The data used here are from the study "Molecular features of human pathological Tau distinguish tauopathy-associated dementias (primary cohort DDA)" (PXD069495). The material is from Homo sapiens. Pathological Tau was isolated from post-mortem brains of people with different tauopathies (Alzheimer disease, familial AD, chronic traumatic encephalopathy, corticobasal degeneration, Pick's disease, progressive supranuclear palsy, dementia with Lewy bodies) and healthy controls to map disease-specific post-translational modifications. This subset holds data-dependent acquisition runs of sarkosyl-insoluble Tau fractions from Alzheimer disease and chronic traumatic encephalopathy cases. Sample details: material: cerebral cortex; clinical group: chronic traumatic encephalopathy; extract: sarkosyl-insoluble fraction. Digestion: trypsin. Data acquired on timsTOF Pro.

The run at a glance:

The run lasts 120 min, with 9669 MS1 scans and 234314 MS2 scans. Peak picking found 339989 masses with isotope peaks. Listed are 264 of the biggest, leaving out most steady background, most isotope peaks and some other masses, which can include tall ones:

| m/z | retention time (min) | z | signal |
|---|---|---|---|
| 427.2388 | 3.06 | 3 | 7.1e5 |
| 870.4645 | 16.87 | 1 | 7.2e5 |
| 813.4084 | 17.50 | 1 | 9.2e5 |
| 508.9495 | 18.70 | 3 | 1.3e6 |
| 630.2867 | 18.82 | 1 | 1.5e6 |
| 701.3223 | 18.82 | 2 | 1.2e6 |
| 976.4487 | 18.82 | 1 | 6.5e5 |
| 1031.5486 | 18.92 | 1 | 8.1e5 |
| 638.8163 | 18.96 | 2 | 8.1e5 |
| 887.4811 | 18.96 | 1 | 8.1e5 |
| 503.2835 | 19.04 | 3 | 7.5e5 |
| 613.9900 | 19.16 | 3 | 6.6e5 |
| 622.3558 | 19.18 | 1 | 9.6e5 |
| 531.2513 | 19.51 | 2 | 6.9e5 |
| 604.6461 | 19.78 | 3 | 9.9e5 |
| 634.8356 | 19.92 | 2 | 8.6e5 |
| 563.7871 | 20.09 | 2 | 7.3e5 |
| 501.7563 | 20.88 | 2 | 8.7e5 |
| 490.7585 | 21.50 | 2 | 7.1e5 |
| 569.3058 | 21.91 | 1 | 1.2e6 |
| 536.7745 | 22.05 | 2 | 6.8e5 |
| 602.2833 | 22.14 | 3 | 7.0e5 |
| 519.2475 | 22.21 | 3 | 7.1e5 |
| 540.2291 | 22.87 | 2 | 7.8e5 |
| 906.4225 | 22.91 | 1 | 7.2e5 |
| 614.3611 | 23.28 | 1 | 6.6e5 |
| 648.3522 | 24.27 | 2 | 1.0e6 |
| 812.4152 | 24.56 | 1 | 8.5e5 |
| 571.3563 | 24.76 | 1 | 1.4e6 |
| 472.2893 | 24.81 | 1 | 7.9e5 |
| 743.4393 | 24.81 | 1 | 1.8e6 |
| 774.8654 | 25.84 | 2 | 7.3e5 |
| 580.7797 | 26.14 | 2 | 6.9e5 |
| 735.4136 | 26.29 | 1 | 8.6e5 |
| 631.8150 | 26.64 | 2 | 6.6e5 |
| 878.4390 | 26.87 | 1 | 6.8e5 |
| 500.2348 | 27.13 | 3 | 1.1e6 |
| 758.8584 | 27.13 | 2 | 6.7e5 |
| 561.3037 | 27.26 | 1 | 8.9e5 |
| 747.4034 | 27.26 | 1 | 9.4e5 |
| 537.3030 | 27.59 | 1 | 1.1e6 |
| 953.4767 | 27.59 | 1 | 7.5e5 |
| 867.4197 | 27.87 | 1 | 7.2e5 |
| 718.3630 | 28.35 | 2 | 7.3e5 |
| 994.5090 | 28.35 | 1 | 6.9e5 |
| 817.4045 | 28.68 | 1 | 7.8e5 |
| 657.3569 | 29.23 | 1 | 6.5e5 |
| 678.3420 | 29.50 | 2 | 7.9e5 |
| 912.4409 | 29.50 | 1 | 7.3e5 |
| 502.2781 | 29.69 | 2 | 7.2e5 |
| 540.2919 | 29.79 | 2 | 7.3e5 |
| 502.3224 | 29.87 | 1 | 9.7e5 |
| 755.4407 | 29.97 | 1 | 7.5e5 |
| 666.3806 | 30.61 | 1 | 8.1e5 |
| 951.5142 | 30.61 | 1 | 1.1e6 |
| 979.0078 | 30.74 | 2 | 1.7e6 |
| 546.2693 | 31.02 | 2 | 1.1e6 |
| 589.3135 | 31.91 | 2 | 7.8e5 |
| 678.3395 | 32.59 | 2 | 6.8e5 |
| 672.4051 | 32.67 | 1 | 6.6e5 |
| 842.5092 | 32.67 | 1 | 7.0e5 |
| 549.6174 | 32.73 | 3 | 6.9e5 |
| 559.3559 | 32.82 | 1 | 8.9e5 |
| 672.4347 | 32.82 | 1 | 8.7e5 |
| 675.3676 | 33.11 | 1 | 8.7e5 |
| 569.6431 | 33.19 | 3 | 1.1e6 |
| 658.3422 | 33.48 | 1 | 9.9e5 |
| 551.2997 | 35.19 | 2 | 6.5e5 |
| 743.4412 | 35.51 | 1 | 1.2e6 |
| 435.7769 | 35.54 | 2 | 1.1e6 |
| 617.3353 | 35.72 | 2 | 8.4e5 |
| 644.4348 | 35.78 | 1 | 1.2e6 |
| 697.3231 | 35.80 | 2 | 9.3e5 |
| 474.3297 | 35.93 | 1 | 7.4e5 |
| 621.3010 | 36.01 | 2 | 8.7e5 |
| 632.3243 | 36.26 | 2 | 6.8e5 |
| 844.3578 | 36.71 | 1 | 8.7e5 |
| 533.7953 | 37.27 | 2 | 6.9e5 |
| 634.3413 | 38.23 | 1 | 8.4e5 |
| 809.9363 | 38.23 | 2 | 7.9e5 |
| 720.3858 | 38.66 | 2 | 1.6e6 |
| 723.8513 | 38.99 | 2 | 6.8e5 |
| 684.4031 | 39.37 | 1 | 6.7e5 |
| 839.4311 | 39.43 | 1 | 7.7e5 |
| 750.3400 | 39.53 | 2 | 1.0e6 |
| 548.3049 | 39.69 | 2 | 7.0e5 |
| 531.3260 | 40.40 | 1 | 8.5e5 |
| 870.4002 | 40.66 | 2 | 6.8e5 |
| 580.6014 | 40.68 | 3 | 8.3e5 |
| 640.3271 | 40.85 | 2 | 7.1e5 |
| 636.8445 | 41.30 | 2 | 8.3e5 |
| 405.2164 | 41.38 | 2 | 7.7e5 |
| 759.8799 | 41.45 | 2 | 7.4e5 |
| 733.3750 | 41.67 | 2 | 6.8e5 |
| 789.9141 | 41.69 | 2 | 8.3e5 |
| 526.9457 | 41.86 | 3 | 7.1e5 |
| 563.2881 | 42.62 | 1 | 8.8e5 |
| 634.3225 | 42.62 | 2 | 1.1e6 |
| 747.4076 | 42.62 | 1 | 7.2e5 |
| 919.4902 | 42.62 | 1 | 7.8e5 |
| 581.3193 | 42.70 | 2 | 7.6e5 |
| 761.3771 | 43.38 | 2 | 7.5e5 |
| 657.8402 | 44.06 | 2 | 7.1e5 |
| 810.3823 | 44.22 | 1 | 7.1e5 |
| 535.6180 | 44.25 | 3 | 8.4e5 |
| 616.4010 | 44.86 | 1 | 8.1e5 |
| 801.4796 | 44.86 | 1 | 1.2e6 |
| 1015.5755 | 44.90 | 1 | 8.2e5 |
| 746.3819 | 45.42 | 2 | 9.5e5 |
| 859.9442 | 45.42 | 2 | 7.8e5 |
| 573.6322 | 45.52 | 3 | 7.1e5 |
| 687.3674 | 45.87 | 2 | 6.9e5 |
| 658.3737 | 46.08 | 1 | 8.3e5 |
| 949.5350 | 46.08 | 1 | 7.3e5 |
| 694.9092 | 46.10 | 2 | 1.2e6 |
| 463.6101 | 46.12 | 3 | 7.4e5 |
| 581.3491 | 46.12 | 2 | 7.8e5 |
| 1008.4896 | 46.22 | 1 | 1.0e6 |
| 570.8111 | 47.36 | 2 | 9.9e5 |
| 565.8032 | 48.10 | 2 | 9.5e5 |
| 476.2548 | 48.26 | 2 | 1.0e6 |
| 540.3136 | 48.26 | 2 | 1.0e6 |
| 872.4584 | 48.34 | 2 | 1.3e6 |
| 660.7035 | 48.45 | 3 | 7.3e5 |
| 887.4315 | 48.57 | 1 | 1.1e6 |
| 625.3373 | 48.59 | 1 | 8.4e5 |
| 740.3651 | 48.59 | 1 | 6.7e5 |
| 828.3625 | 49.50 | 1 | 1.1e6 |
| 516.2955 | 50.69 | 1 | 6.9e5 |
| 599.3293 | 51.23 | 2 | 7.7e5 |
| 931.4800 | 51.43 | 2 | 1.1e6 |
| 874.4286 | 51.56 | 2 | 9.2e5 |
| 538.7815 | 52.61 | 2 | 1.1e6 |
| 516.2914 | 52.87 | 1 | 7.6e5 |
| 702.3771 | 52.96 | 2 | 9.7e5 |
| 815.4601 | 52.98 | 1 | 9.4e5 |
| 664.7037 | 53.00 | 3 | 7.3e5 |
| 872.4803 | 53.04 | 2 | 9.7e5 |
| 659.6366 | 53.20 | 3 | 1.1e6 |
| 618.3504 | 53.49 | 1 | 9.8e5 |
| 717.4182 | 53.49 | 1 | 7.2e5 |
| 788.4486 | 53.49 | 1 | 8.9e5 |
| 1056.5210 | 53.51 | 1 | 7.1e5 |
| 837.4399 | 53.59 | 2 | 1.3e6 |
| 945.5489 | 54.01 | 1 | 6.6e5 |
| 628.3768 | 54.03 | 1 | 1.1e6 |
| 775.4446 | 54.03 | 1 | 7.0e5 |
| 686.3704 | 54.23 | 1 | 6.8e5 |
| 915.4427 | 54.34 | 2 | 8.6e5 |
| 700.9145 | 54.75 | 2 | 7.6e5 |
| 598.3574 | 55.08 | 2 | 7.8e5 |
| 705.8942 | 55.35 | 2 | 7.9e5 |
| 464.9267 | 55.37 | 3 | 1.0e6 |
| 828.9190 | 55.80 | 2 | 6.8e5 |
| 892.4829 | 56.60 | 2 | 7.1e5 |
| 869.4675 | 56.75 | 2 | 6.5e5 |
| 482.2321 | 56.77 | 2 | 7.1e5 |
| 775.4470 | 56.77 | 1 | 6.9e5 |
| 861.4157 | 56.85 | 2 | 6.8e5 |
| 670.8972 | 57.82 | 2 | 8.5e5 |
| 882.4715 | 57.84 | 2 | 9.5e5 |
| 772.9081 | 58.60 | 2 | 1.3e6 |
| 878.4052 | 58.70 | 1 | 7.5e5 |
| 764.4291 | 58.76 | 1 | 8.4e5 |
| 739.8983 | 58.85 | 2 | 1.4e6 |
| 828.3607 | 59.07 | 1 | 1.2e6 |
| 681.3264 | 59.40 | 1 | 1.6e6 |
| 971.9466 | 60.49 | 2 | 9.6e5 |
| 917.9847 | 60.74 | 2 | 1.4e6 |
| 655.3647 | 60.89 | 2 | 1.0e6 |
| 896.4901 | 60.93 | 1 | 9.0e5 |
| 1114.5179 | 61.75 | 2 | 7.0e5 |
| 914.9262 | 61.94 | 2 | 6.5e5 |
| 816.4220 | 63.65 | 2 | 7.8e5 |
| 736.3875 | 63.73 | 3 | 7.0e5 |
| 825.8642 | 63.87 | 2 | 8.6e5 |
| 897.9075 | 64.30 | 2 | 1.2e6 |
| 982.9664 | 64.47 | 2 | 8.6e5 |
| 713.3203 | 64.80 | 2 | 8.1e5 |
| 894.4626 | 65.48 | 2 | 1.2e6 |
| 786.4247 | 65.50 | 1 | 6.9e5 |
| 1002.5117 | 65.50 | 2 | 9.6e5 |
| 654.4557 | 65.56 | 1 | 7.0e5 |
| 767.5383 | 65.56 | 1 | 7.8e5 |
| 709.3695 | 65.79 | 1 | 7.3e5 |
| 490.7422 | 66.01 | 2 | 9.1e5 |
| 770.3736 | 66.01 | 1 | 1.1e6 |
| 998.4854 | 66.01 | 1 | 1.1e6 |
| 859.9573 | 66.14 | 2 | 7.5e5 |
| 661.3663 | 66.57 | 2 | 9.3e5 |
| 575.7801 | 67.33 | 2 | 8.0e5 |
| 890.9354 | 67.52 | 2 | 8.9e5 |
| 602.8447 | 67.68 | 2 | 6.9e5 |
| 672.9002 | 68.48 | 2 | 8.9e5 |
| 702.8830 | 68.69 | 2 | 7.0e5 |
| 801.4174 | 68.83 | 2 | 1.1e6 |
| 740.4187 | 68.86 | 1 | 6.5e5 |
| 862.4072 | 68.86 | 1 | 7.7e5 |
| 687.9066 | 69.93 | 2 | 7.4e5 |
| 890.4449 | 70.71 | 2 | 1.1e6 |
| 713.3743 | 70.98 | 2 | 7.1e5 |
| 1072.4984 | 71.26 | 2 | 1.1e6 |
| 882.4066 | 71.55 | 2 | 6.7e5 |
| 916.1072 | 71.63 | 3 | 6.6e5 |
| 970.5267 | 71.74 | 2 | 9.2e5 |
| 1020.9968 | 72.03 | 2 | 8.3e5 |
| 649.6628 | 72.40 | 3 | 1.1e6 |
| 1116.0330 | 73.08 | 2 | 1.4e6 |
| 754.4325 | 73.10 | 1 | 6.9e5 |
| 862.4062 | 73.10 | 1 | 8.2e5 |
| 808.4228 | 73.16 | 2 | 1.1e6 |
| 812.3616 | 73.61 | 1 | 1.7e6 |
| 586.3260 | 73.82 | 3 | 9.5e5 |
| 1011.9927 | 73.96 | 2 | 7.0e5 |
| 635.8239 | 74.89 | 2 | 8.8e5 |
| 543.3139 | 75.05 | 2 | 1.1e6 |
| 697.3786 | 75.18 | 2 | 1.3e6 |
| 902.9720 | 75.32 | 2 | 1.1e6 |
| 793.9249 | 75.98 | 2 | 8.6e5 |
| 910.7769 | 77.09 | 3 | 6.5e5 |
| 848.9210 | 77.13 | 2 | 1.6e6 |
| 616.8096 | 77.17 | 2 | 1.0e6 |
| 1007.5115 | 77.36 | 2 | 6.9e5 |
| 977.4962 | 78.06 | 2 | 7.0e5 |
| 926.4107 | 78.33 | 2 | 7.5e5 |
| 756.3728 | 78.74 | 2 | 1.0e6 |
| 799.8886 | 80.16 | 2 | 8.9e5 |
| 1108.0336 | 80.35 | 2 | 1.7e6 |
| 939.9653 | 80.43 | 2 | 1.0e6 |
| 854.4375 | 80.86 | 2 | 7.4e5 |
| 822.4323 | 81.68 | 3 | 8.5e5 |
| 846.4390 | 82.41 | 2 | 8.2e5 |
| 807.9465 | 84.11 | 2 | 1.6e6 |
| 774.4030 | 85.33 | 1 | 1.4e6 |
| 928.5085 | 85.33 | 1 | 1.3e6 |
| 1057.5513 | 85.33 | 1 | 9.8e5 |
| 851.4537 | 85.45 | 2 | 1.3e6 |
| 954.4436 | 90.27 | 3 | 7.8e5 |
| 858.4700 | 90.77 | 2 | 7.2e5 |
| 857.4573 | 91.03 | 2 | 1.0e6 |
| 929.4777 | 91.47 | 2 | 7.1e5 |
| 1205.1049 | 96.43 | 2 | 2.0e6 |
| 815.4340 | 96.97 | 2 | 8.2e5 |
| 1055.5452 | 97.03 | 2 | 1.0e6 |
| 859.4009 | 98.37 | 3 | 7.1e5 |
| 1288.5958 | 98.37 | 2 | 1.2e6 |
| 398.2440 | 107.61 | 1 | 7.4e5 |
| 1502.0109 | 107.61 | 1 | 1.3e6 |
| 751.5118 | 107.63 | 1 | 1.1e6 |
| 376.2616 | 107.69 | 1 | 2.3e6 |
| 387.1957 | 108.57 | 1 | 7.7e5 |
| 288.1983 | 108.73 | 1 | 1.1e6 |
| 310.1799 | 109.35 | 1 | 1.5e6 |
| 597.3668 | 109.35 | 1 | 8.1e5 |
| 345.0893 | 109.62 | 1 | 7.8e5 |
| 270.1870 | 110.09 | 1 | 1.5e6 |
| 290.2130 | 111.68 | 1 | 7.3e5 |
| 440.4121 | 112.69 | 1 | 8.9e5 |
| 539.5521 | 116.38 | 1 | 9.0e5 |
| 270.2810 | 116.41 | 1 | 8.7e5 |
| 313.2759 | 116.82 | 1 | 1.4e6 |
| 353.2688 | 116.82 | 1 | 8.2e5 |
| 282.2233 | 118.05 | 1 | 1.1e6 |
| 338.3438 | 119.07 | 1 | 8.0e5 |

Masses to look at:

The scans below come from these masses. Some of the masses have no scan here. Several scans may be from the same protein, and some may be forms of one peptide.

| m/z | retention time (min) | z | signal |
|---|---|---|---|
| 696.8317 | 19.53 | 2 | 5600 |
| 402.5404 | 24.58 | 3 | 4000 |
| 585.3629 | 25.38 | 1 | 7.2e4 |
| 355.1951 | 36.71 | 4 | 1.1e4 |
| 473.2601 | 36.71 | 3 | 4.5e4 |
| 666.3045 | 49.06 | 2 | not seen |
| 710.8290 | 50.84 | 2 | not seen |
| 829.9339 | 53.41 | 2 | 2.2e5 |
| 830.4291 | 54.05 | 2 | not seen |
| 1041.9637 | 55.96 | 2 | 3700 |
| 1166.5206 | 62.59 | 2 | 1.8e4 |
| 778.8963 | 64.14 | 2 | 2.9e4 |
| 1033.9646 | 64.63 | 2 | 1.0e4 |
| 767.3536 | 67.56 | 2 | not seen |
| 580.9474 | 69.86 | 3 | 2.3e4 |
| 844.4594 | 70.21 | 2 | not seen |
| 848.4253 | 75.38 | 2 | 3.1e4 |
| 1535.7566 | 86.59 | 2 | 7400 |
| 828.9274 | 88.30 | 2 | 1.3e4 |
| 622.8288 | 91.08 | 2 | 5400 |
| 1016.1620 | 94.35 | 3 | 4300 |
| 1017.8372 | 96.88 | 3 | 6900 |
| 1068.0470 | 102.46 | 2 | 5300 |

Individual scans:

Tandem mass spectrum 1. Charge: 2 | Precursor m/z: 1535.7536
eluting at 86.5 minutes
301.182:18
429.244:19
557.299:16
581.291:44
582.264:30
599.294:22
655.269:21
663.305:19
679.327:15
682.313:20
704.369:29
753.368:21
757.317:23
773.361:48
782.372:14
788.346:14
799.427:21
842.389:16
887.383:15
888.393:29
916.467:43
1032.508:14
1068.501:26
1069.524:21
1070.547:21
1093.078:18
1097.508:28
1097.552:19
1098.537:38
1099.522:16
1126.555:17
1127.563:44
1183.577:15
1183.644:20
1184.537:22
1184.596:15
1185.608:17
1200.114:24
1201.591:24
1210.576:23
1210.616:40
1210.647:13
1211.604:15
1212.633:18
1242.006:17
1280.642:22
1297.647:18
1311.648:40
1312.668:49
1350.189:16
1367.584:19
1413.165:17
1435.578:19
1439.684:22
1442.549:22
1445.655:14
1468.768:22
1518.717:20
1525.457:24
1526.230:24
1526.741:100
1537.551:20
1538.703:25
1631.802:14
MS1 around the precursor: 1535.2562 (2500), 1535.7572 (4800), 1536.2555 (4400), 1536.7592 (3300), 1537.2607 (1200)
Top candidate: ELEQVC(pam)NPIISGLYQGAGGPGPGGFGAQGPK at M+1 60% or ELEQVC(pam)NPIISGLYQ(deam)GAGGPGPGGFGAQGPK 5%
Marked peaks for the leading candidate: [(301.18, "y(3)"), (429.24, "y(4)"), (557.30, "y(6)"), (581.29, "b(5)-H2O"), (582.26, "b(5)-NH3"), (599.29, "b(5)"), (704.37, "y(7)"), (773.36, "b(6)"), (887.38, "b(7)"), (888.39, "b(7) isotope"), (1069.52, "y(12)"), (1097.51, "b(9)"), (1126.56, "y(13)"), (1127.56, "y(13) isotope"), (1183.58, "y(14)"), (1210.62, "b(10)"), (1280.64, "b(11)-NH3"), (1297.65, "b(11)"), (1311.65, "y(16)"), (1439.68, "y(17)"), (1526.23, "prec-H2O++"), (1526.74, "prec-NH3++")]

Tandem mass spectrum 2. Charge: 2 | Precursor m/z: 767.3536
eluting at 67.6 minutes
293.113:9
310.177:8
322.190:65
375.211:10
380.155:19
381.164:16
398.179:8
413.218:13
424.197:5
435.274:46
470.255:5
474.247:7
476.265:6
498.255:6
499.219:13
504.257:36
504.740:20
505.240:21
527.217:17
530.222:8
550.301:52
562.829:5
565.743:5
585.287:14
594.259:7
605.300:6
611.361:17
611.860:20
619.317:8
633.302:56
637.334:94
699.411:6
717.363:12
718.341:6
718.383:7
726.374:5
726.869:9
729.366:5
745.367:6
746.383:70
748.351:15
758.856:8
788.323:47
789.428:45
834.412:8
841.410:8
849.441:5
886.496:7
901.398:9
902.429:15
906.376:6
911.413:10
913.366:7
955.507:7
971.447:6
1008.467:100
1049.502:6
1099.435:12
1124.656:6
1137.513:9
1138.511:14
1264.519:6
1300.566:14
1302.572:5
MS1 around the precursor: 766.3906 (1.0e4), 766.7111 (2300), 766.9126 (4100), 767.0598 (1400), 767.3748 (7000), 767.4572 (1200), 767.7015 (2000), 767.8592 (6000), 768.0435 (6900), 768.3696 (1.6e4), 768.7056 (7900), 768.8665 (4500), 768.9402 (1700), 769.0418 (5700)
Top candidate: ARFEELC(triox)SDLFR 90%
Marked peaks: [(322.19, "y(2)"), (375.21, "b(3)"), (435.27, "y(3)"), (476.27, "a(4)"), (504.26, "b(4)"), (550.30, "y(4)"), (619.32, "y(5)-H2O"), (633.30, "b(5)"), (637.33, "y(5)"), (729.37, "b(6)-NH3"), (746.38, "b(6)"), (788.32, "y(6)"), (901.40, "y(7)"), (1099.44, "b(9)")]

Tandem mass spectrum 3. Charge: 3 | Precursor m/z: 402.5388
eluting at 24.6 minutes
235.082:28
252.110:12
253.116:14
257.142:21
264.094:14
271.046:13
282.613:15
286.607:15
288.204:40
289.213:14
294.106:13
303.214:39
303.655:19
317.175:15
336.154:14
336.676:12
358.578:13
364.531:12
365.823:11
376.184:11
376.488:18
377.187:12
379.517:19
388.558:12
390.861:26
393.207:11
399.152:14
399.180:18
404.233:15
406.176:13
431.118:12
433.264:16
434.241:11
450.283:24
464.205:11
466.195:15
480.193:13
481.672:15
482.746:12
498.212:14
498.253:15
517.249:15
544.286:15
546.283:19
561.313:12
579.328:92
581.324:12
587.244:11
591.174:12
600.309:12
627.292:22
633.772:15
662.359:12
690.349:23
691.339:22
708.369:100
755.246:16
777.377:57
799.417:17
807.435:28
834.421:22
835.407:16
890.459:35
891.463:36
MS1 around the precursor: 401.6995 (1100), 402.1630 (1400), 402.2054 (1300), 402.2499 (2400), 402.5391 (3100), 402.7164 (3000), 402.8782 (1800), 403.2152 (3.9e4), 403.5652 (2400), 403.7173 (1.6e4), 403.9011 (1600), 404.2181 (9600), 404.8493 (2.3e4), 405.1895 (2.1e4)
Top candidate: NHFVEEFKR 99%
Marked peaks: [(235.08, "b(2)-NH3"), (252.11, "b(2)"), (303.21, "y(2)"), (399.18, "b(3)"), (433.26, "y(3)-NH3"), (450.28, "y(3)"), (498.25, "b(4)"), (546.28, "y(8)++"), (561.31, "y(4)-H2O"), (579.33, "y(4)"), (627.29, "b(5)"), (690.35, "y(5)-H2O"), (691.34, "y(5)-NH3"), (708.37, "y(5)"), (807.44, "y(6)")]

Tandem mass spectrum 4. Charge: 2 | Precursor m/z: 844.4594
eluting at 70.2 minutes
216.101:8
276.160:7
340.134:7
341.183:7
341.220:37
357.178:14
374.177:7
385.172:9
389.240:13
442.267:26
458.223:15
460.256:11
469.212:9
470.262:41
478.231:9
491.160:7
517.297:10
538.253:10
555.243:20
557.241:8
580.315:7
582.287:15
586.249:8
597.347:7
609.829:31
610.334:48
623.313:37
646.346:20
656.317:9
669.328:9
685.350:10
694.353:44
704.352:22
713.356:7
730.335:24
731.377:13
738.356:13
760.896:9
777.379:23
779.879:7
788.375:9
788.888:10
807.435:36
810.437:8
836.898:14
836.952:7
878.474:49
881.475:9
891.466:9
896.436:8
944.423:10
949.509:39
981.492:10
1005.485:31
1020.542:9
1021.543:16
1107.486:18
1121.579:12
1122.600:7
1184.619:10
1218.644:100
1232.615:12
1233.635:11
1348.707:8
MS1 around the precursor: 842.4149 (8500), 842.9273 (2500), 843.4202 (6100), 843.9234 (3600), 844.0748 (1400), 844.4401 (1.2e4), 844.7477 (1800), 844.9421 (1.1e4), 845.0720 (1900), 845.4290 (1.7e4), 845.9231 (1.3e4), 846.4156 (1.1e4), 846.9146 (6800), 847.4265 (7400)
Top candidate: IINEPTAAAIAYGLDR 99%
Marked peaks: [(341.18, "int. PTAA"), (341.22, "b(3)"), (357.18, "int. INE"), (442.27, "a(4)"), (460.26, "y(4)"), (470.26, "b(4)"), (609.83, "y(12)++"), (623.31, "y(5)"), (694.35, "y(6)"), (731.38, "y(14)++"), (807.44, "y(7)"), (810.44, "b(8)"), (878.47, "y(8)"), (881.48, "b(9)"), (949.51, "y(9)"), (1020.54, "y(10)"), (1121.58, "y(11)"), (1218.64, "y(12)")]
Apparently also in the isolation window: LTNENLDLMEQLEK/2 at m/z 845.43, with y(3) 389.24, b(4) 458.22, y(4) 517.30, y(5) 646.35, b(6) 685.35, y(6) 777.38, y(10) 1232.62

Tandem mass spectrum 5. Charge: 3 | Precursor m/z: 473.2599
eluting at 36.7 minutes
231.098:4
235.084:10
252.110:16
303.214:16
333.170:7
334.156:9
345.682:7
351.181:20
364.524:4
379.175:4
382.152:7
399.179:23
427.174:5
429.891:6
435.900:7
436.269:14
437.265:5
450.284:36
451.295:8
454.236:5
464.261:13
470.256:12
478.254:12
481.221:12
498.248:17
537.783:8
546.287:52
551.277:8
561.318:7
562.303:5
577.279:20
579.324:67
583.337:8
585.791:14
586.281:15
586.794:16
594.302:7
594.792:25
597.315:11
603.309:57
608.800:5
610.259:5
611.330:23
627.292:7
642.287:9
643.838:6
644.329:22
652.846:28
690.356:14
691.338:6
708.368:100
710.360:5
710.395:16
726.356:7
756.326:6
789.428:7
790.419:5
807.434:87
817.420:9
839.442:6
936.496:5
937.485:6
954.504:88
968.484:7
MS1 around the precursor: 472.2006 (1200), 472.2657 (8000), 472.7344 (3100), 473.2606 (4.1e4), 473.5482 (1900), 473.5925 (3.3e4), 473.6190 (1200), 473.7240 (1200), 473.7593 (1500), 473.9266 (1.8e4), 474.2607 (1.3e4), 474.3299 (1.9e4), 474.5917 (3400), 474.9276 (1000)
Against scan 3, the neutral mass is about 212.16 Da heavier. Shared peaks include scan 3's y(2), y(3), y(4), y(5), y(6) and y(8)++. Shifted by that mass: scan 3's b(3) to 611.33 (b(5) here), b(5) to 839.44 (b(7) here).
Top candidate: LVNHFVEEFKR 99%
Marked peaks: [(252.11, "int. NH"), (303.21, "y(2)"), (345.68, "y(5)-H2O++"), (351.18, "int. VNH"), (364.52, "y(8)+++"), (399.18, "int. NHF"), (436.27, "a(4)"), (450.28, "y(3)"), (464.26, "b(4)"), (498.25, "int. VNHF"), (546.29, "y(8)++"), (561.32, "y(4)-H2O"), (562.30, "y(4)-NH3"), (579.32, "y(4)"), (583.34, "a(5)"), (594.30, "b(5)-NH3"), (594.79, "y(9)-NH3++"), (603.31, "y(9)++"), (611.33, "b(5)"), (643.84, "y(10)-H2O++"), (644.33, "y(10)-NH3++"), (652.85, "y(10)++"), (690.36, "y(5)-H2O"), (691.34, "y(5)-NH3"), (708.37, "y(5)"), (710.40, "b(6)"), (789.43, "y(6)-H2O"), (790.42, "y(6)-NH3"), (807.43, "y(6)"), (839.44, "b(7)"), (936.50, "y(7)-H2O"), (937.49, "y(7)-NH3"), (954.50, "y(7)"), (968.48, "b(8)")]

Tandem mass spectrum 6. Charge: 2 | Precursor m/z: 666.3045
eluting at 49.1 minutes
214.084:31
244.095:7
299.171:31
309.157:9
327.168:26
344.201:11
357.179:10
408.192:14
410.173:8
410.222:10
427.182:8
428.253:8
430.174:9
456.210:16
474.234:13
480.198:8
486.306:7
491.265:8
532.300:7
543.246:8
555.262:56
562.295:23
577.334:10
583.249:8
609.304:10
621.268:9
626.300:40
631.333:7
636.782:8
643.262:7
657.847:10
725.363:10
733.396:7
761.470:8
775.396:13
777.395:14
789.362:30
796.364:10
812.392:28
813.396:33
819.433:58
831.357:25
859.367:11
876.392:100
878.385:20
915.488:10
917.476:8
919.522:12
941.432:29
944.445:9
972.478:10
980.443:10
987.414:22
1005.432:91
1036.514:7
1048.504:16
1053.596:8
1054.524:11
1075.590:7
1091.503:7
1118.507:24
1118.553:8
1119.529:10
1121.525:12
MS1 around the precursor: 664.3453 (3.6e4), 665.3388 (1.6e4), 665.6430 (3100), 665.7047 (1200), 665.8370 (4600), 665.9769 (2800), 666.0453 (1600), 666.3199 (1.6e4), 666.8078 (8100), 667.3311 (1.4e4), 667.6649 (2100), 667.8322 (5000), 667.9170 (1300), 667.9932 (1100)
Top candidate: (fo)-NALESYAFNM(ox)K 90%
Marked peaks: [(214.08, "b(2)"), (299.17, "a(3)"), (309.16, "b(3)-H2O"), (327.17, "b(3)"), (408.19, "y(3)"), (456.21, "b(4)"), (491.27, "y(4)-CH4SO"), (543.25, "b(5)"), (555.26, "y(4)"), (626.30, "y(5)"), (725.36, "y(6)-CH4SO"), (789.36, "y(6)"), (812.39, "y(7)-CH4SO"), (859.37, "y(7)-NH3"), (876.39, "y(7)"), (987.41, "y(8)-H2O"), (1005.43, "y(8)"), (1054.52, "y(9)-CH4SO"), (1118.51, "y(9)")]

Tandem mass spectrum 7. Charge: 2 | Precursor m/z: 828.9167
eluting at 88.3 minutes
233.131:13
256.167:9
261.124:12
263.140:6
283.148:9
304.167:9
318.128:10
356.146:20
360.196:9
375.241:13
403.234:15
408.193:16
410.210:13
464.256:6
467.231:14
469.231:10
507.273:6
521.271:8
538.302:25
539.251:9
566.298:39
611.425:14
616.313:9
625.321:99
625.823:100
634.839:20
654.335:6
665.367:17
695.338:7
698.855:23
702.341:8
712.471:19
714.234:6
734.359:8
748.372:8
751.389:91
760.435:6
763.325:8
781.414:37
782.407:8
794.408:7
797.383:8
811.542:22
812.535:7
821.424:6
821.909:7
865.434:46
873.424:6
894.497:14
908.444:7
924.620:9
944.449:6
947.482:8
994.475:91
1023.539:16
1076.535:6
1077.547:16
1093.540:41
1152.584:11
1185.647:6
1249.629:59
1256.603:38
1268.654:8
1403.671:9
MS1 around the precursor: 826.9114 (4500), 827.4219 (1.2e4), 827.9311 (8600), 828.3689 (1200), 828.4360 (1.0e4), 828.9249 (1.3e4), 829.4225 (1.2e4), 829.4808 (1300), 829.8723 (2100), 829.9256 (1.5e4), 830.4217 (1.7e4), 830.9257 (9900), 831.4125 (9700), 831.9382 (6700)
Top candidate: (+26)-AFYPEEISSM(ox)VLTK 35%
Marked peaks: [(356.15, "int. PEE"), (360.20, "int. M(ox)VL"), (408.19, "b(3)"), (469.23, "int. PEEI"), (616.31, "y(11)-H2O++"), (625.32, "y(11)++"), (625.82, "y(11)++ isotope"), (763.33, "b(6)"), (781.41, "y(7)"), (894.50, "y(8)"), (1023.54, "y(9)"), (1152.58, "y(10)"), (1249.63, "y(11)")]

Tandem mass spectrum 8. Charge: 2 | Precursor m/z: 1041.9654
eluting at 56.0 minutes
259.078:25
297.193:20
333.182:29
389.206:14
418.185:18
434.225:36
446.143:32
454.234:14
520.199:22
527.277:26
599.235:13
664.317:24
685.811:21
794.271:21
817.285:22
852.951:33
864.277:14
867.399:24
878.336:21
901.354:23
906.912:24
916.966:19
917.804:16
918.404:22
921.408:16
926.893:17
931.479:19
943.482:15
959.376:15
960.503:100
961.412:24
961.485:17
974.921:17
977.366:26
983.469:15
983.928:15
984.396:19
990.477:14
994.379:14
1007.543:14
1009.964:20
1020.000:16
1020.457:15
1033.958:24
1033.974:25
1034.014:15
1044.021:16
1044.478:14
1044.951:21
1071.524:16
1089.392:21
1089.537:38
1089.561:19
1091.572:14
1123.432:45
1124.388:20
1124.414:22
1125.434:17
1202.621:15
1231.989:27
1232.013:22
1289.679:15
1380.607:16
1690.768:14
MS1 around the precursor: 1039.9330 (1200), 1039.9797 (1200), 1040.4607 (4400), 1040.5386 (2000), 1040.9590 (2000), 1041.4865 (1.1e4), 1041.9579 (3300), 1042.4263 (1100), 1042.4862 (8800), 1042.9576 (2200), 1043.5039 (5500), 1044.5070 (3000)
Top candidate: DGVM(ox)EMN(deam)SIEPAKETTTNV 40% or DGVMEM(ox)N(deam)SIEPAKETTTNV 35%
The fragments leave the site open.
Marked peaks for the leading candidate: [(297.19, "int. PAK"), (333.18, "y(3)"), (434.23, "y(4)"), (664.32, "y(6)"), (794.27, "b(7)"), (864.28, "b(8)-NH3"), (943.48, "y(9)-NH3"), (960.50, "y(9)"), (974.92, "b(18)-NH3++"), (977.37, "b(9)-NH3"), (994.38, "b(9)"), (1009.96, "prec-CH4SO++"), (1071.52, "y(10)-H2O"), (1089.54, "y(10)"), (1123.43, "b(10)"), (1202.62, "y(11)"), (1289.68, "y(12)")]

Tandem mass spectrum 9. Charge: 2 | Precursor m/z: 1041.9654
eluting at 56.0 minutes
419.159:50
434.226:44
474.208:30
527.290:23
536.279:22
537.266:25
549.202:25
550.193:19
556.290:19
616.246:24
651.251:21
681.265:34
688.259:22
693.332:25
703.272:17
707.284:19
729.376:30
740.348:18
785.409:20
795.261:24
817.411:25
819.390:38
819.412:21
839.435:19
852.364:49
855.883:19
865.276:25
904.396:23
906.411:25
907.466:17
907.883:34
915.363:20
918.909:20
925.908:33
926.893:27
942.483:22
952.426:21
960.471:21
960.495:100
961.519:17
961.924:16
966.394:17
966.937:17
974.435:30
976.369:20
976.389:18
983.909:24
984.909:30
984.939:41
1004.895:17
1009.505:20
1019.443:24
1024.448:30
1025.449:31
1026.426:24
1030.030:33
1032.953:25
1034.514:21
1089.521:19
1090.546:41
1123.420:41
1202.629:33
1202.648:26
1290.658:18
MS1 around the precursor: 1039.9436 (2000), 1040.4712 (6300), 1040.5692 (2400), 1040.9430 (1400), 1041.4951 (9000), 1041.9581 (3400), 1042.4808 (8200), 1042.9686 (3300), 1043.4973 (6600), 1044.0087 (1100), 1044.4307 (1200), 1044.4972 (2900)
Top candidate: DGVM(ox)EMN(deam)SIEPAKETTTNV 45% or DGVMEM(ox)N(deam)SIEPAKETTTNV 5%
The fragments leave the site open.
Marked peaks for the leading candidate: [(419.16, "b(4)"), (434.23, "y(4)"), (536.28, "y(10)-H2O++"), (906.41, "y(16)++"), (942.48, "y(9)-H2O"), (960.50, "y(9)"), (974.44, "b(18)-H2O++"), (976.37, "b(9)-H2O"), (1032.95, "prec-H2O++"), (1089.52, "y(10)"), (1123.42, "b(10)"), (1202.63, "y(11)")]

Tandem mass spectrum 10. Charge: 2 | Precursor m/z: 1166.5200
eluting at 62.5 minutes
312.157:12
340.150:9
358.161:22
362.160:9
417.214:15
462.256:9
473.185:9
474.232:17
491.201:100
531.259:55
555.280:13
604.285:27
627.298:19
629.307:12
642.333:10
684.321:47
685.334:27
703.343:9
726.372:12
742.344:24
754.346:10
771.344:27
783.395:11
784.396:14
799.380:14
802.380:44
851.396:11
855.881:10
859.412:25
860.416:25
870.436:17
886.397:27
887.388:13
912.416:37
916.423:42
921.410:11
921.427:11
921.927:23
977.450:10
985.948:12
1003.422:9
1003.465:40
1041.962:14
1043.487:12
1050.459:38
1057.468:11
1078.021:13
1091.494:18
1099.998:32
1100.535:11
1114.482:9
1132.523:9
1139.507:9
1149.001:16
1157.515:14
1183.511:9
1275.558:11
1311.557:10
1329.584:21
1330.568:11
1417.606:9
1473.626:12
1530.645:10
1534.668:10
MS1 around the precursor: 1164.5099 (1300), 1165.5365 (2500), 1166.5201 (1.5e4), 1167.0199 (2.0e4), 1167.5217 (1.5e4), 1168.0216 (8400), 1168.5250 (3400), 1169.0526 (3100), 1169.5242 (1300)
Top candidate: DTPAAVTAEGSGKYSGESPM(ox)DDK at M+3 40%
Marked peaks: [(555.28, "b(6)"), (802.38, "b(17)-H2O++"), (1057.47, "b(12)"), (1311.56, "y(12)-H2O"), (1329.58, "y(12)"), (1473.63, "y(14)")]

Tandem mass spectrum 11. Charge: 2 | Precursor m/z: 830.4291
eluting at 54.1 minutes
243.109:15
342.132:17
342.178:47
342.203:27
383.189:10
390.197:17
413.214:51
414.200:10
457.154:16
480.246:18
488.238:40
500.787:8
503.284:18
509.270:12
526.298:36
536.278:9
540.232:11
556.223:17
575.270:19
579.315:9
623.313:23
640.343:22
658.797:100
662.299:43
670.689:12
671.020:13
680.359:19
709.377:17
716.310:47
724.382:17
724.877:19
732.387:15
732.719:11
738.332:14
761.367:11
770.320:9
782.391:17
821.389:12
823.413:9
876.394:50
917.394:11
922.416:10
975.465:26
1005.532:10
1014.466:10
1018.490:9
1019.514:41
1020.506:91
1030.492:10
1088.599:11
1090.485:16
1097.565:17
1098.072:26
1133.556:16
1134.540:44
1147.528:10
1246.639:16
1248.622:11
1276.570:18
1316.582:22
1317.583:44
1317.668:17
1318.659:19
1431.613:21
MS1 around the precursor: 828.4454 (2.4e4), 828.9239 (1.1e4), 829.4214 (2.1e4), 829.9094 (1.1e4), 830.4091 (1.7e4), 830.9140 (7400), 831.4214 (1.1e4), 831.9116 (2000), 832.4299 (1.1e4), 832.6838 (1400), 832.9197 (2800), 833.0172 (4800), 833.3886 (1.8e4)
Top candidate: NQVALNPQNTVFDAK at M+1 80% or NQVALNPQN(deam)TVFDAK 5%
The 1 Da shift has two readings: isotope or deamidation.
Marked peaks for the leading candidate: [(243.11, "b(2)"), (342.18, "b(3)"), (413.21, "b(4)"), (480.25, "y(4)"), (509.27, "b(5)-NH3"), (526.30, "b(5)"), (579.32, "y(5)"), (623.31, "b(6)-NH3"), (640.34, "b(6)"), (680.36, "y(6)"), (1019.51, "y(9)"), (1133.56, "y(10)"), (1246.64, "y(11)"), (1317.67, "y(12)")]

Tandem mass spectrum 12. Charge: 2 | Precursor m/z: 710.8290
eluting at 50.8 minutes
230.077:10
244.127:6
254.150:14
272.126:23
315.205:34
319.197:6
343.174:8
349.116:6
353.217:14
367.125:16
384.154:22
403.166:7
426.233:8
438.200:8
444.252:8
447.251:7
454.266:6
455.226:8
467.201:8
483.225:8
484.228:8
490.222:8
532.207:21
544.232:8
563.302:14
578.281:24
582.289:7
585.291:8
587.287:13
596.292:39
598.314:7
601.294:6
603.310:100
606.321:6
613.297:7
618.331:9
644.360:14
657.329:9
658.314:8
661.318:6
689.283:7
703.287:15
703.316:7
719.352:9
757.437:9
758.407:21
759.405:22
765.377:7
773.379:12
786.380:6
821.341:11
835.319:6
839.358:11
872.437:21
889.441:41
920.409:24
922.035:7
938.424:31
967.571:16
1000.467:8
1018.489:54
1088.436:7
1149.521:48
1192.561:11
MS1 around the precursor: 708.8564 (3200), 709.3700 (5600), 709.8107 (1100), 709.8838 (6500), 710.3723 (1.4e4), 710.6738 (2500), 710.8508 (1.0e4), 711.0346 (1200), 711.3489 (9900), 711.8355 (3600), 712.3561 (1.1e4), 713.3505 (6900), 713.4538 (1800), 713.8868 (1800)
Top candidate: DGVMEMNSIEPAK 99%
Marked peaks: [(244.13, "a(3)"), (272.13, "b(3)"), (315.21, "y(3)"), (403.17, "b(4)"), (426.23, "y(4)-H2O"), (444.25, "y(4)"), (532.21, "b(5)"), (644.36, "y(6)"), (758.41, "y(7)"), (889.44, "y(8)"), (1000.47, "y(9)-H2O"), (1018.49, "y(9)"), (1088.44, "b(10)-H2O"), (1149.52, "y(10)")]

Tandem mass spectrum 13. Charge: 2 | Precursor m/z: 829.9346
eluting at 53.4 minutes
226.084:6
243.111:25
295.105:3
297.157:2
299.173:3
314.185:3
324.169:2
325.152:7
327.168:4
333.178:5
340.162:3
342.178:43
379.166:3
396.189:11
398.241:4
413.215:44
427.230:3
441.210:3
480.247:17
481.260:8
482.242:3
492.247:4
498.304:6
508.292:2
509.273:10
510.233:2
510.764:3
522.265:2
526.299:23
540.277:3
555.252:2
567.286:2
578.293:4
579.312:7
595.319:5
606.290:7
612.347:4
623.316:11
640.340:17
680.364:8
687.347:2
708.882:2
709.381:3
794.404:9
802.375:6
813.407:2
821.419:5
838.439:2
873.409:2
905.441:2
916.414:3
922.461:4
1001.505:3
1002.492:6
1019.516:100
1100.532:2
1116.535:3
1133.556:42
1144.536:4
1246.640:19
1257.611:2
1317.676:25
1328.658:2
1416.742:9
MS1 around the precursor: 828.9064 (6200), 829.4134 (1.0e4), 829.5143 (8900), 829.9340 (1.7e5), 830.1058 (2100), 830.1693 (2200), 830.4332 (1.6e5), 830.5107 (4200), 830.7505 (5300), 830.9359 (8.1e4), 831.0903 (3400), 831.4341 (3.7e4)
Top candidate: NQVALNPQNTVFDAK 99%
Marked peaks: [(226.08, "b(2)-NH3"), (243.11, "b(2)"), (299.17, "int. QVA"), (314.19, "a(3)"), (324.17, "b(3)-H2O"), (325.15, "b(3)-NH3"), (333.18, "y(3)"), (340.16, "int. NPQ"), (342.18, "b(3)"), (396.19, "b(4)-NH3"), (398.24, "int. VALN"), (413.22, "b(4)"), (441.21, "int. PQNT"), (480.25, "y(4)"), (498.30, "a(5)"), (508.29, "b(5)-H2O"), (509.27, "b(5)-NH3"), (526.30, "b(5)"), (540.28, "int. PQNTV"), (567.29, "y(10)++"), (579.31, "y(5)"), (612.35, "a(6)"), (623.32, "b(6)-NH3"), (640.34, "b(6)"), (680.36, "y(6)"), (687.35, "int. PQNTVF"), (708.88, "y(13)++"), (709.38, "y(13)++ isotope"), (794.40, "y(7)"), (821.42, "prec-NH3++"), (905.44, "y(8)-NH3"), (922.46, "y(8)"), (1001.51, "y(9)-H2O"), (1002.49, "y(9)-NH3"), (1019.52, "y(9)"), (1116.54, "y(10)-NH3"), (1133.56, "y(10)"), (1246.64, "y(11)"), (1317.68, "y(12)"), (1416.74, "y(13)")]

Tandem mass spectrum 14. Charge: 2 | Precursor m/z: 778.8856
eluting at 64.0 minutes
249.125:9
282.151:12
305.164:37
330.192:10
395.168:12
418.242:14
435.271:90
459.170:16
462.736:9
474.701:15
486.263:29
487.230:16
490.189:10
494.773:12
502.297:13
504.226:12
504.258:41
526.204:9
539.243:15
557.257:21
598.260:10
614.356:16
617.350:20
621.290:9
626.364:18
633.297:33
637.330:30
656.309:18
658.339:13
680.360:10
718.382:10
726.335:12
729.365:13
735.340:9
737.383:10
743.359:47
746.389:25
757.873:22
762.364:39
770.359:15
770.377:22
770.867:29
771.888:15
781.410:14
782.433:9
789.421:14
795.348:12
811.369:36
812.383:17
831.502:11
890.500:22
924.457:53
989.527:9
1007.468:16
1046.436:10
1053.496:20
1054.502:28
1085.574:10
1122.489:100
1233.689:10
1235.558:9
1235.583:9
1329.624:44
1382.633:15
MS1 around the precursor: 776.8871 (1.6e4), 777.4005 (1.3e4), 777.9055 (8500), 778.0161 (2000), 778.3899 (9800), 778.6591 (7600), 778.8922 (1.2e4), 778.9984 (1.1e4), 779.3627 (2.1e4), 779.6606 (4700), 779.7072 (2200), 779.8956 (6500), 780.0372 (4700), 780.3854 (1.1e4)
Compared with scan 2, this peptide measures about 23.06 Da heavier. Recurring here: that scan's b(4), b(5), b(6), y(3) and y(5). Moved by the same mass: scan 2's b(9) to 1122.49, y(6) to 811.37, y(7) to 924.46.
Top candidate: ARFEELC(pam)SDLFR 99%
Marked peaks: [(305.16, "y(2)-NH3"), (418.24, "y(3)-NH3"), (435.27, "y(3)"), (462.74, "y(7)++"), (487.23, "b(4)-NH3"), (504.23, "b(8)++"), (504.26, "b(4)"), (633.30, "b(5)"), (637.33, "y(5)"), (656.31, "y(10)-H2O++"), (718.38, "a(6)"), (729.37, "b(6)-NH3"), (743.36, "y(11)++"), (746.39, "b(6)"), (770.36, "prec-NH3++"), (811.37, "y(6)"), (924.46, "y(7)"), (1007.47, "b(8)"), (1053.50, "y(8)"), (1122.49, "b(9)"), (1235.58, "b(10)"), (1329.62, "y(10)"), (1382.63, "b(11)")]

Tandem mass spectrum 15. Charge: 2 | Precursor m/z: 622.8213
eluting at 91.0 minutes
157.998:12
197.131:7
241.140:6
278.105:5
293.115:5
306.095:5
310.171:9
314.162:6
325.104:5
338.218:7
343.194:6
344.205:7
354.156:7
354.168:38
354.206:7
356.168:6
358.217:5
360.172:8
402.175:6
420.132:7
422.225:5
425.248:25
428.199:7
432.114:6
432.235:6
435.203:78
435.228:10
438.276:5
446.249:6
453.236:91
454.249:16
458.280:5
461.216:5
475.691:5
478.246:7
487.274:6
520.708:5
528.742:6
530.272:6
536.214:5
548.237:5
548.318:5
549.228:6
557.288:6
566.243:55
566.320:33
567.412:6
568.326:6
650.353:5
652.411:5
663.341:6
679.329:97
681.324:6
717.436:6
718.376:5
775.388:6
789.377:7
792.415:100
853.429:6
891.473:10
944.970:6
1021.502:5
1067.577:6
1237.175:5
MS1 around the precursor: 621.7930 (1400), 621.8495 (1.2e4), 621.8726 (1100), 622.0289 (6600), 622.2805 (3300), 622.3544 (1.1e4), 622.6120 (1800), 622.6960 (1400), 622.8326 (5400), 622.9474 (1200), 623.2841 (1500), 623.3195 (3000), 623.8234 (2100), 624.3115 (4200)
Top candidate: (pyro)-ELEVLLMC(pam)NK 75%
Marked peaks: [(197.13, "a(2)"), (306.10, "int. MC(pam)"), (354.17, "b(3)"), (358.22, "int. LLM"), (435.20, "y(3)"), (435.23, "b(4)-H2O"), (446.25, "y(7)++"), (453.24, "b(4)"), (548.24, "y(4)-H2O"), (566.24, "y(4)"), (566.32, "b(5)"), (679.33, "y(5)"), (775.39, "y(6)-NH3"), (792.42, "y(6)"), (891.47, "y(7)")]

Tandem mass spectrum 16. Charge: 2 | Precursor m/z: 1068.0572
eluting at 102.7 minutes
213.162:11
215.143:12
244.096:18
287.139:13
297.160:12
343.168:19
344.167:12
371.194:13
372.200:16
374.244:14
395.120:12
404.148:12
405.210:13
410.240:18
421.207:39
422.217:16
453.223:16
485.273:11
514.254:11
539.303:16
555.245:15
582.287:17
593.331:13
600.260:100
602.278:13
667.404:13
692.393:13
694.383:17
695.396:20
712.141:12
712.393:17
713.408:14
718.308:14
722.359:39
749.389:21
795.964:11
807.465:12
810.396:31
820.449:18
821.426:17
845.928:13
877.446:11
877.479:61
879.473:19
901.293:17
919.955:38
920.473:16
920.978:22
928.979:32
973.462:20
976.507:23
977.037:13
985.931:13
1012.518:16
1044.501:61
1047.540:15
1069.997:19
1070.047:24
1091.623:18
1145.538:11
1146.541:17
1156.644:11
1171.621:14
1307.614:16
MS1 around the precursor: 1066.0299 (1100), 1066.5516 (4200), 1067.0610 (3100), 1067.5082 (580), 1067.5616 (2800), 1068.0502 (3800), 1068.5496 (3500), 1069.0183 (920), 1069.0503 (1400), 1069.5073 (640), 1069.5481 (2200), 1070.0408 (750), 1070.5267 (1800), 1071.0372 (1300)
Top candidate: DAGVQEPIYATIGAGVVNTIF 99%
Marked peaks: [(244.10, "b(3)"), (593.33, "y(5)"), (600.26, "b(6)"), (692.39, "y(6)"), (810.40, "b(8)"), (820.45, "y(8)"), (877.48, "y(9)"), (973.46, "b(9)"), (1044.50, "b(10)"), (1091.62, "y(11)"), (1145.54, "b(11)")]

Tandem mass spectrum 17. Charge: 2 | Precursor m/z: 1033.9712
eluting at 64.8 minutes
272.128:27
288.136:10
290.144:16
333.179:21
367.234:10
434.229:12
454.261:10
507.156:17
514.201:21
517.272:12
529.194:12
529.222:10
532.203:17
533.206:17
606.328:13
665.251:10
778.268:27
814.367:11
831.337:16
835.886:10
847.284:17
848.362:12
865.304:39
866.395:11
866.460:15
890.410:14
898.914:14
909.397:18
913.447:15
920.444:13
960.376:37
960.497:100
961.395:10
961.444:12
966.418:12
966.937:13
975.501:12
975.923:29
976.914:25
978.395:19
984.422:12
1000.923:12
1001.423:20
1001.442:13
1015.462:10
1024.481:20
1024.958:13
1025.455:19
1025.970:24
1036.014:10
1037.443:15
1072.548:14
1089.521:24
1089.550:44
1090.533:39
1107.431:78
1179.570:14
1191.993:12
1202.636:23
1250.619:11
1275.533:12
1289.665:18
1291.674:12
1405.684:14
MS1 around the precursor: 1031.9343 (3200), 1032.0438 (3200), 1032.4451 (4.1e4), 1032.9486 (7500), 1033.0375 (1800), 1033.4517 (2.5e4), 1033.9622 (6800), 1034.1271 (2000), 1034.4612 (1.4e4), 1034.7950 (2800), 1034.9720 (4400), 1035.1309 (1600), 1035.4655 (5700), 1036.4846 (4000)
Top candidate: DGVMEMN(deam)SIEPAKETTTNV 95%
Marked peaks: [(272.13, "b(3)"), (333.18, "y(3)"), (434.23, "y(4)"), (514.20, "b(5)-H2O"), (517.27, "y(5)-H2O"), (532.20, "b(5)"), (778.27, "b(7)"), (847.28, "b(8)-H2O"), (865.30, "b(8)"), (909.40, "b(17)-H2O++"), (960.38, "b(9)-H2O"), (960.50, "y(9)"), (966.42, "b(18)-H2O++"), (966.94, "b(18)-NH3++"), (978.40, "b(9)"), (1024.96, "prec-H2O++"), (1025.46, "prec-NH3++"), (1089.55, "y(10)"), (1107.43, "b(10)"), (1202.64, "y(11)"), (1275.53, "b(12)"), (1289.67, "y(12)")]

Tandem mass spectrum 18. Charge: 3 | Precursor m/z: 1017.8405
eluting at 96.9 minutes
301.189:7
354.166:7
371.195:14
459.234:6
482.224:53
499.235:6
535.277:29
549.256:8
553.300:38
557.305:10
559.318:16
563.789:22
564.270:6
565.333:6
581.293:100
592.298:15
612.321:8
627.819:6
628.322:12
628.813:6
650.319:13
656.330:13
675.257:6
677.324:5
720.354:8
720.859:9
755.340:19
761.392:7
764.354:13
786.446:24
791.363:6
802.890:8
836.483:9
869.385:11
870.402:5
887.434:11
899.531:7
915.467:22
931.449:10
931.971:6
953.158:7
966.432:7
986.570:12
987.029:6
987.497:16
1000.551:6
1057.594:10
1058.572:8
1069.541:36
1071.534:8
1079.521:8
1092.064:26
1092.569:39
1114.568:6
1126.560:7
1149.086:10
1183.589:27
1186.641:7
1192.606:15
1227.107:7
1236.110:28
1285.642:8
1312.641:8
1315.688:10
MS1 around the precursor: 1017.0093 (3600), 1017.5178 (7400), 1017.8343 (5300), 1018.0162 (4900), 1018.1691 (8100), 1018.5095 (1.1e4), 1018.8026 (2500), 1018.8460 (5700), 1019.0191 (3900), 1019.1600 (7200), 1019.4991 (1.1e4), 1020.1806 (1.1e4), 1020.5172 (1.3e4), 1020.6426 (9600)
Top candidate: (pyro)-ELEQVC(pam)NPIISGLYQGAGGPGPGGFGAQGPK 75%
Marked peaks: [(301.19, "y(3)"), (354.17, "b(3)"), (371.20, "int. LEQ"), (482.22, "b(4)"), (499.24, "int. C(pam)NPI"), (535.28, "y(12)++"), (553.30, "a(5)"), (557.31, "y(6)"), (563.79, "y(13)++"), (564.27, "b(5)-NH3"), (581.29, "b(5)"), (592.30, "y(14)++"), (627.82, "y(15)++"), (656.33, "y(16)++"), (720.35, "y(17)++"), (720.86, "y(17)++ isotope"), (755.34, "b(6)"), (761.39, "y(8)"), (869.39, "b(7)"), (915.47, "y(10)"), (966.43, "b(8)"), (1069.54, "y(12)"), (1079.52, "b(9)"), (1092.06, "y(24)++"), (1092.57, "y(24)++ isotope"), (1126.56, "y(13)"), (1149.09, "y(25)++"), (1183.59, "y(14)"), (1192.61, "b(10)"), (1227.11, "y(26)-H2O++"), (1236.11, "y(26)++"), (1285.64, "y(27)++")]

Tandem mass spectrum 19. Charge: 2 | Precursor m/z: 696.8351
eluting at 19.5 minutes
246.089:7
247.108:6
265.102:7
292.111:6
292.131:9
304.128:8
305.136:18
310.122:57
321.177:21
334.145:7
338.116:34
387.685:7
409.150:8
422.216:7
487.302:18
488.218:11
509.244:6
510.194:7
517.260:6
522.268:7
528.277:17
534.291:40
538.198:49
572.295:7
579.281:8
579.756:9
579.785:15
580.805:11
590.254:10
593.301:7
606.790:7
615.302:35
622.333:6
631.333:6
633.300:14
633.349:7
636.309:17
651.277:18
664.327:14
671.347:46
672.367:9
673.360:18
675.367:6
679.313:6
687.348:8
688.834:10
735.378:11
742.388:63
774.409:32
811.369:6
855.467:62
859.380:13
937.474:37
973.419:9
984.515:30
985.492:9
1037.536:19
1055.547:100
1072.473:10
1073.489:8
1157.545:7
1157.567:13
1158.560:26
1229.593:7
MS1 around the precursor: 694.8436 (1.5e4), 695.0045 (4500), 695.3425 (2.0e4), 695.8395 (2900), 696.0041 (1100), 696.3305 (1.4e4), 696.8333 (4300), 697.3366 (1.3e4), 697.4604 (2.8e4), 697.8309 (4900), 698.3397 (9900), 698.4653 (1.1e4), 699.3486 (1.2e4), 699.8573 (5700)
Top candidate: YC(pam)AEIAHNVSSK 99%
Marked peaks: [(246.09, "int. C(pam)A"), (310.12, "a(2)"), (321.18, "y(3)"), (338.12, "b(2)"), (409.15, "b(3)"), (422.22, "int. AHNV"), (488.22, "int. C(pam)AEI"), (517.26, "y(5)-NH3"), (528.28, "y(10)++"), (534.29, "y(5)"), (538.20, "b(4)"), (606.79, "y(11)-NH3++"), (615.30, "y(11)++"), (651.28, "b(5)"), (671.35, "y(6)"), (742.39, "y(7)"), (855.47, "y(8)"), (859.38, "b(7)"), (973.42, "b(8)"), (984.52, "y(9)"), (1037.54, "y(10)-H2O"), (1055.55, "y(10)"), (1072.47, "b(9)"), (1229.59, "y(11)")]

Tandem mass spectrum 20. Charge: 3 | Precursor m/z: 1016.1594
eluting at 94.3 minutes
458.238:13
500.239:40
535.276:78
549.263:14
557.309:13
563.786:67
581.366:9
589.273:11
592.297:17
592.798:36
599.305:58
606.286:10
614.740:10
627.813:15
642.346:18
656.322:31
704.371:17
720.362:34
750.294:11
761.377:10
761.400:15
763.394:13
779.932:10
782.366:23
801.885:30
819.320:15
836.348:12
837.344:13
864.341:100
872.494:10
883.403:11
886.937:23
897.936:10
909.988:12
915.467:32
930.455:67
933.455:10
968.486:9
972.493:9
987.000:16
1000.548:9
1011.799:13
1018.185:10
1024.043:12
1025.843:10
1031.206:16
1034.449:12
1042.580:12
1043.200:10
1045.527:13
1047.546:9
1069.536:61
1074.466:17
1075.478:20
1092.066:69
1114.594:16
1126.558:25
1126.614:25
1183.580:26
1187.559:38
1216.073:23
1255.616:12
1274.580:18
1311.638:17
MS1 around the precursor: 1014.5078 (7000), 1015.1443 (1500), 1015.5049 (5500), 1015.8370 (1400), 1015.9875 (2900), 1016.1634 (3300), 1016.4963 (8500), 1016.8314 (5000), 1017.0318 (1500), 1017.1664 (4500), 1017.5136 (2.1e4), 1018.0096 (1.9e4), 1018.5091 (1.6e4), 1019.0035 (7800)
Top candidate: ELEQVC(triox)NPIISGLYQGAGGPGPGGFGAQGPK 90%
Marked peaks: [(458.24, "y(10)++"), (500.24, "b(4)"), (535.28, "y(12)++"), (557.31, "y(6)"), (563.79, "y(13)++"), (581.37, "int. PIISGL"), (592.30, "y(14)++"), (599.31, "b(5)"), (627.81, "y(15)++"), (656.32, "y(16)++"), (704.37, "y(7)"), (720.36, "y(17)++"), (750.29, "b(6)"), (761.40, "y(8)"), (801.89, "y(18)++"), (836.35, "a(7)"), (864.34, "b(7)"), (886.94, "y(20)++"), (915.47, "y(10)"), (930.46, "y(21)++"), (972.49, "y(11)"), (987.00, "y(22)++"), (1069.54, "y(12)"), (1074.47, "b(9)"), (1075.48, "b(9) isotope"), (1092.07, "y(24)++"), (1126.56, "y(13)"), (1183.58, "y(14)"), (1187.56, "b(10)"), (1216.07, "y(26)-NH3++"), (1274.58, "b(11)"), (1311.64, "y(16)")]

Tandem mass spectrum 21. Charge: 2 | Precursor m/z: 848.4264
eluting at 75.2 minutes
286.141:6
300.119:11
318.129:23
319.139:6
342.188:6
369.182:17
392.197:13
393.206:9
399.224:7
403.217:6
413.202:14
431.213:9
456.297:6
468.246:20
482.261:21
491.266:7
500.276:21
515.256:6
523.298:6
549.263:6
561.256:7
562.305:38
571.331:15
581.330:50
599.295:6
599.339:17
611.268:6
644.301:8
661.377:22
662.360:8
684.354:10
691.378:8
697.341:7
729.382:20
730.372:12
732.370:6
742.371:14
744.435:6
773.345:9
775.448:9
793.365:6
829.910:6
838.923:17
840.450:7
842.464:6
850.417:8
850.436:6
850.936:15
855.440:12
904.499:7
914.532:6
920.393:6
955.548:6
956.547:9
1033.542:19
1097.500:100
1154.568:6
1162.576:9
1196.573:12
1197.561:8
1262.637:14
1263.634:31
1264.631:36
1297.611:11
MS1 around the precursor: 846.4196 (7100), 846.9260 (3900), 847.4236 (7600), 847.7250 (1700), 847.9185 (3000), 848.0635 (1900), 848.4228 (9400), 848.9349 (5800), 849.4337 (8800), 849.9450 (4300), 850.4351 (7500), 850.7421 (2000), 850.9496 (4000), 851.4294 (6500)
Top candidate: N(deam)AVITVPAYFNDSQR 60%
Marked peaks: [(286.14, "b(3)"), (399.22, "b(4)"), (482.26, "b(5)-H2O"), (500.28, "b(5)"), (549.26, "y(9)++"), (581.33, "b(6)-H2O"), (599.34, "b(6)"), (697.34, "y(12)-NH3++"), (1097.50, "y(9)"), (1196.57, "y(10)"), (1297.61, "y(11)")]

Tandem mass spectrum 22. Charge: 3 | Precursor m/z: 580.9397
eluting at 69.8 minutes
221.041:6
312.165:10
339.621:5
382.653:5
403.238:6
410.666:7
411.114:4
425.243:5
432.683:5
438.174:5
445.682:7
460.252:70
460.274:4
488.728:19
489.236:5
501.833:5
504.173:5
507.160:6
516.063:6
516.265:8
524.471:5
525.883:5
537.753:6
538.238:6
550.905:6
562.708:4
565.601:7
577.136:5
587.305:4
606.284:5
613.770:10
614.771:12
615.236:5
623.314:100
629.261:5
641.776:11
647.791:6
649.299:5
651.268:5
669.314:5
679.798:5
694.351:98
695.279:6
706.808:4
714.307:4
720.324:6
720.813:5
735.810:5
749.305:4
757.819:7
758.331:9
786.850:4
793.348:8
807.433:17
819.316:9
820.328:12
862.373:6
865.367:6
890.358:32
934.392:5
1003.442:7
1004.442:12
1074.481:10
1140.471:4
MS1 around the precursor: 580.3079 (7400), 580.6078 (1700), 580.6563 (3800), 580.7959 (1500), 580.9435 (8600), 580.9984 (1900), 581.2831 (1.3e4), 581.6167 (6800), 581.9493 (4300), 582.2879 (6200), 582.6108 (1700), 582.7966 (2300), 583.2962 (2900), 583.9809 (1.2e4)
Top candidate: IINEPTAAAIAYGLDR with an iron(III) ion in place of three protons (+52.911 Da); the site is not settled 40%
Marked peaks: [(312.17, "y(5)++"), (460.25, "y(4)"), (606.28, "y(5)-NH3"), (623.31, "y(5)"), (694.35, "y(6)"), (749.31, "y(14)-NH3++"), (757.82, "y(14)++"), (807.43, "y(7)"), (934.39, "b(9)")]

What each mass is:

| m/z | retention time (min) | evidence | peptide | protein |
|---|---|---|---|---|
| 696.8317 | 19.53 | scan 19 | YC(pam)AEIAHNVSSK | RPL32 |
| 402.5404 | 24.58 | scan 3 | NHFVEEFKR | HSPA1A |
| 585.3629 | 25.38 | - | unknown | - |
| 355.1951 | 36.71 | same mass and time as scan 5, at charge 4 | LVNHFVEEFKR | HSPA1A |
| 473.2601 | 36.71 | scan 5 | LVNHFVEEFKR | HSPA1A |
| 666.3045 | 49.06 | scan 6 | (fo)-NALESYAFNM(ox)K | HSPA1A (or a close relative) |
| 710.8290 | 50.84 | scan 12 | DGVMEMNSIEPAK | SLC2A3 |
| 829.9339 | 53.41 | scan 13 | NQVALNPQNTVFDAK | HSPA1A |
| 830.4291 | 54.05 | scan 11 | NQVALNPQNTVFDAK at M+1 (uncertain) | HSPA1A |
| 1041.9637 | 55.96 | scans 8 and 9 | DGVM(ox)EMN(deam)SIEPAKETTTNV (only a guess) | SLC2A3, if the peptide is right |
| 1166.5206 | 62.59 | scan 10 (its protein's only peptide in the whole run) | DTPAAVTAEGSGKYSGESPM(ox)DDK at M+3 (only a guess) | ZFHX4, if the peptide is right (rests on one peptide) |
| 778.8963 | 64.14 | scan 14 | ARFEELC(pam)SDLFR | HSPA1A (or a close relative) |
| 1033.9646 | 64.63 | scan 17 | DGVMEMN(deam)SIEPAKETTTNV | SLC2A3 |
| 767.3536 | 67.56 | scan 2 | ARFEELC(triox)SDLFR | HSPA1A (or a close relative) |
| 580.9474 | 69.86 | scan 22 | IINEPTAAAIAYGLDR plus an iron(III) ion in place of three protons (+52.911 Da), site not determined (only a guess) | HSPA1A (or a close relative), if the peptide is right |
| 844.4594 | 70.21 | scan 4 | IINEPTAAAIAYGLDR | HSPA1A (or a close relative) |
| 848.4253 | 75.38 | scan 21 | N(deam)AVITVPAYFNDSQR (uncertain) | HSPA1A (or a close relative), if the peptide is right |
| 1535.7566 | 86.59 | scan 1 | ELEQVC(pam)NPIISGLYQGAGGPGPGGFGAQGPK at M+1 (uncertain) | HSPA1A, if the peptide is right |
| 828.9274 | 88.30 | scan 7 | (+26)-AFYPEEISSM(ox)VLTK (only a guess) | HSPA1A (or a close relative), if the peptide is right |
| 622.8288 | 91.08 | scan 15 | (pyro)-ELEVLLMC(pam)NK (uncertain) | RPL32, if the peptide is right |
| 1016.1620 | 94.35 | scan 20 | ELEQVC(triox)NPIISGLYQGAGGPGPGGFGAQGPK | HSPA1A |
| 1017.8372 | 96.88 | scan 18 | (pyro)-ELEQVC(pam)NPIISGLYQGAGGPGPGGFGAQGPK (uncertain) | HSPA1A, if the peptide is right |
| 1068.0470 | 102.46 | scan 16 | DAGVQEPIYATIGAGVVNTIF | SLC2A3 |

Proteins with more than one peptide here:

- Scans 2, 3, 4, 5, 6, 11, 13, 14 and 20: 7 peptides of Heat shock 70 kDa protein 1A (HSPA1A, P0DMV8). These scans cover residues 57-71, 172-187, 237-247, 300-311, 540-550 and 598-628 of its 641 residues. 3 of the peptides could also come from a close relative. Scans 1, 7, 18, 21 and 22 may belong here too.
- Scans 12, 16 and 17: 3 peptides of Solute carrier family 2, facilitated glucose transporter member 3 (SLC2A3, P11169). These scans cover residues 298-318 and 478-496 of its 496 residues. Scans 8 and 9 may belong here too.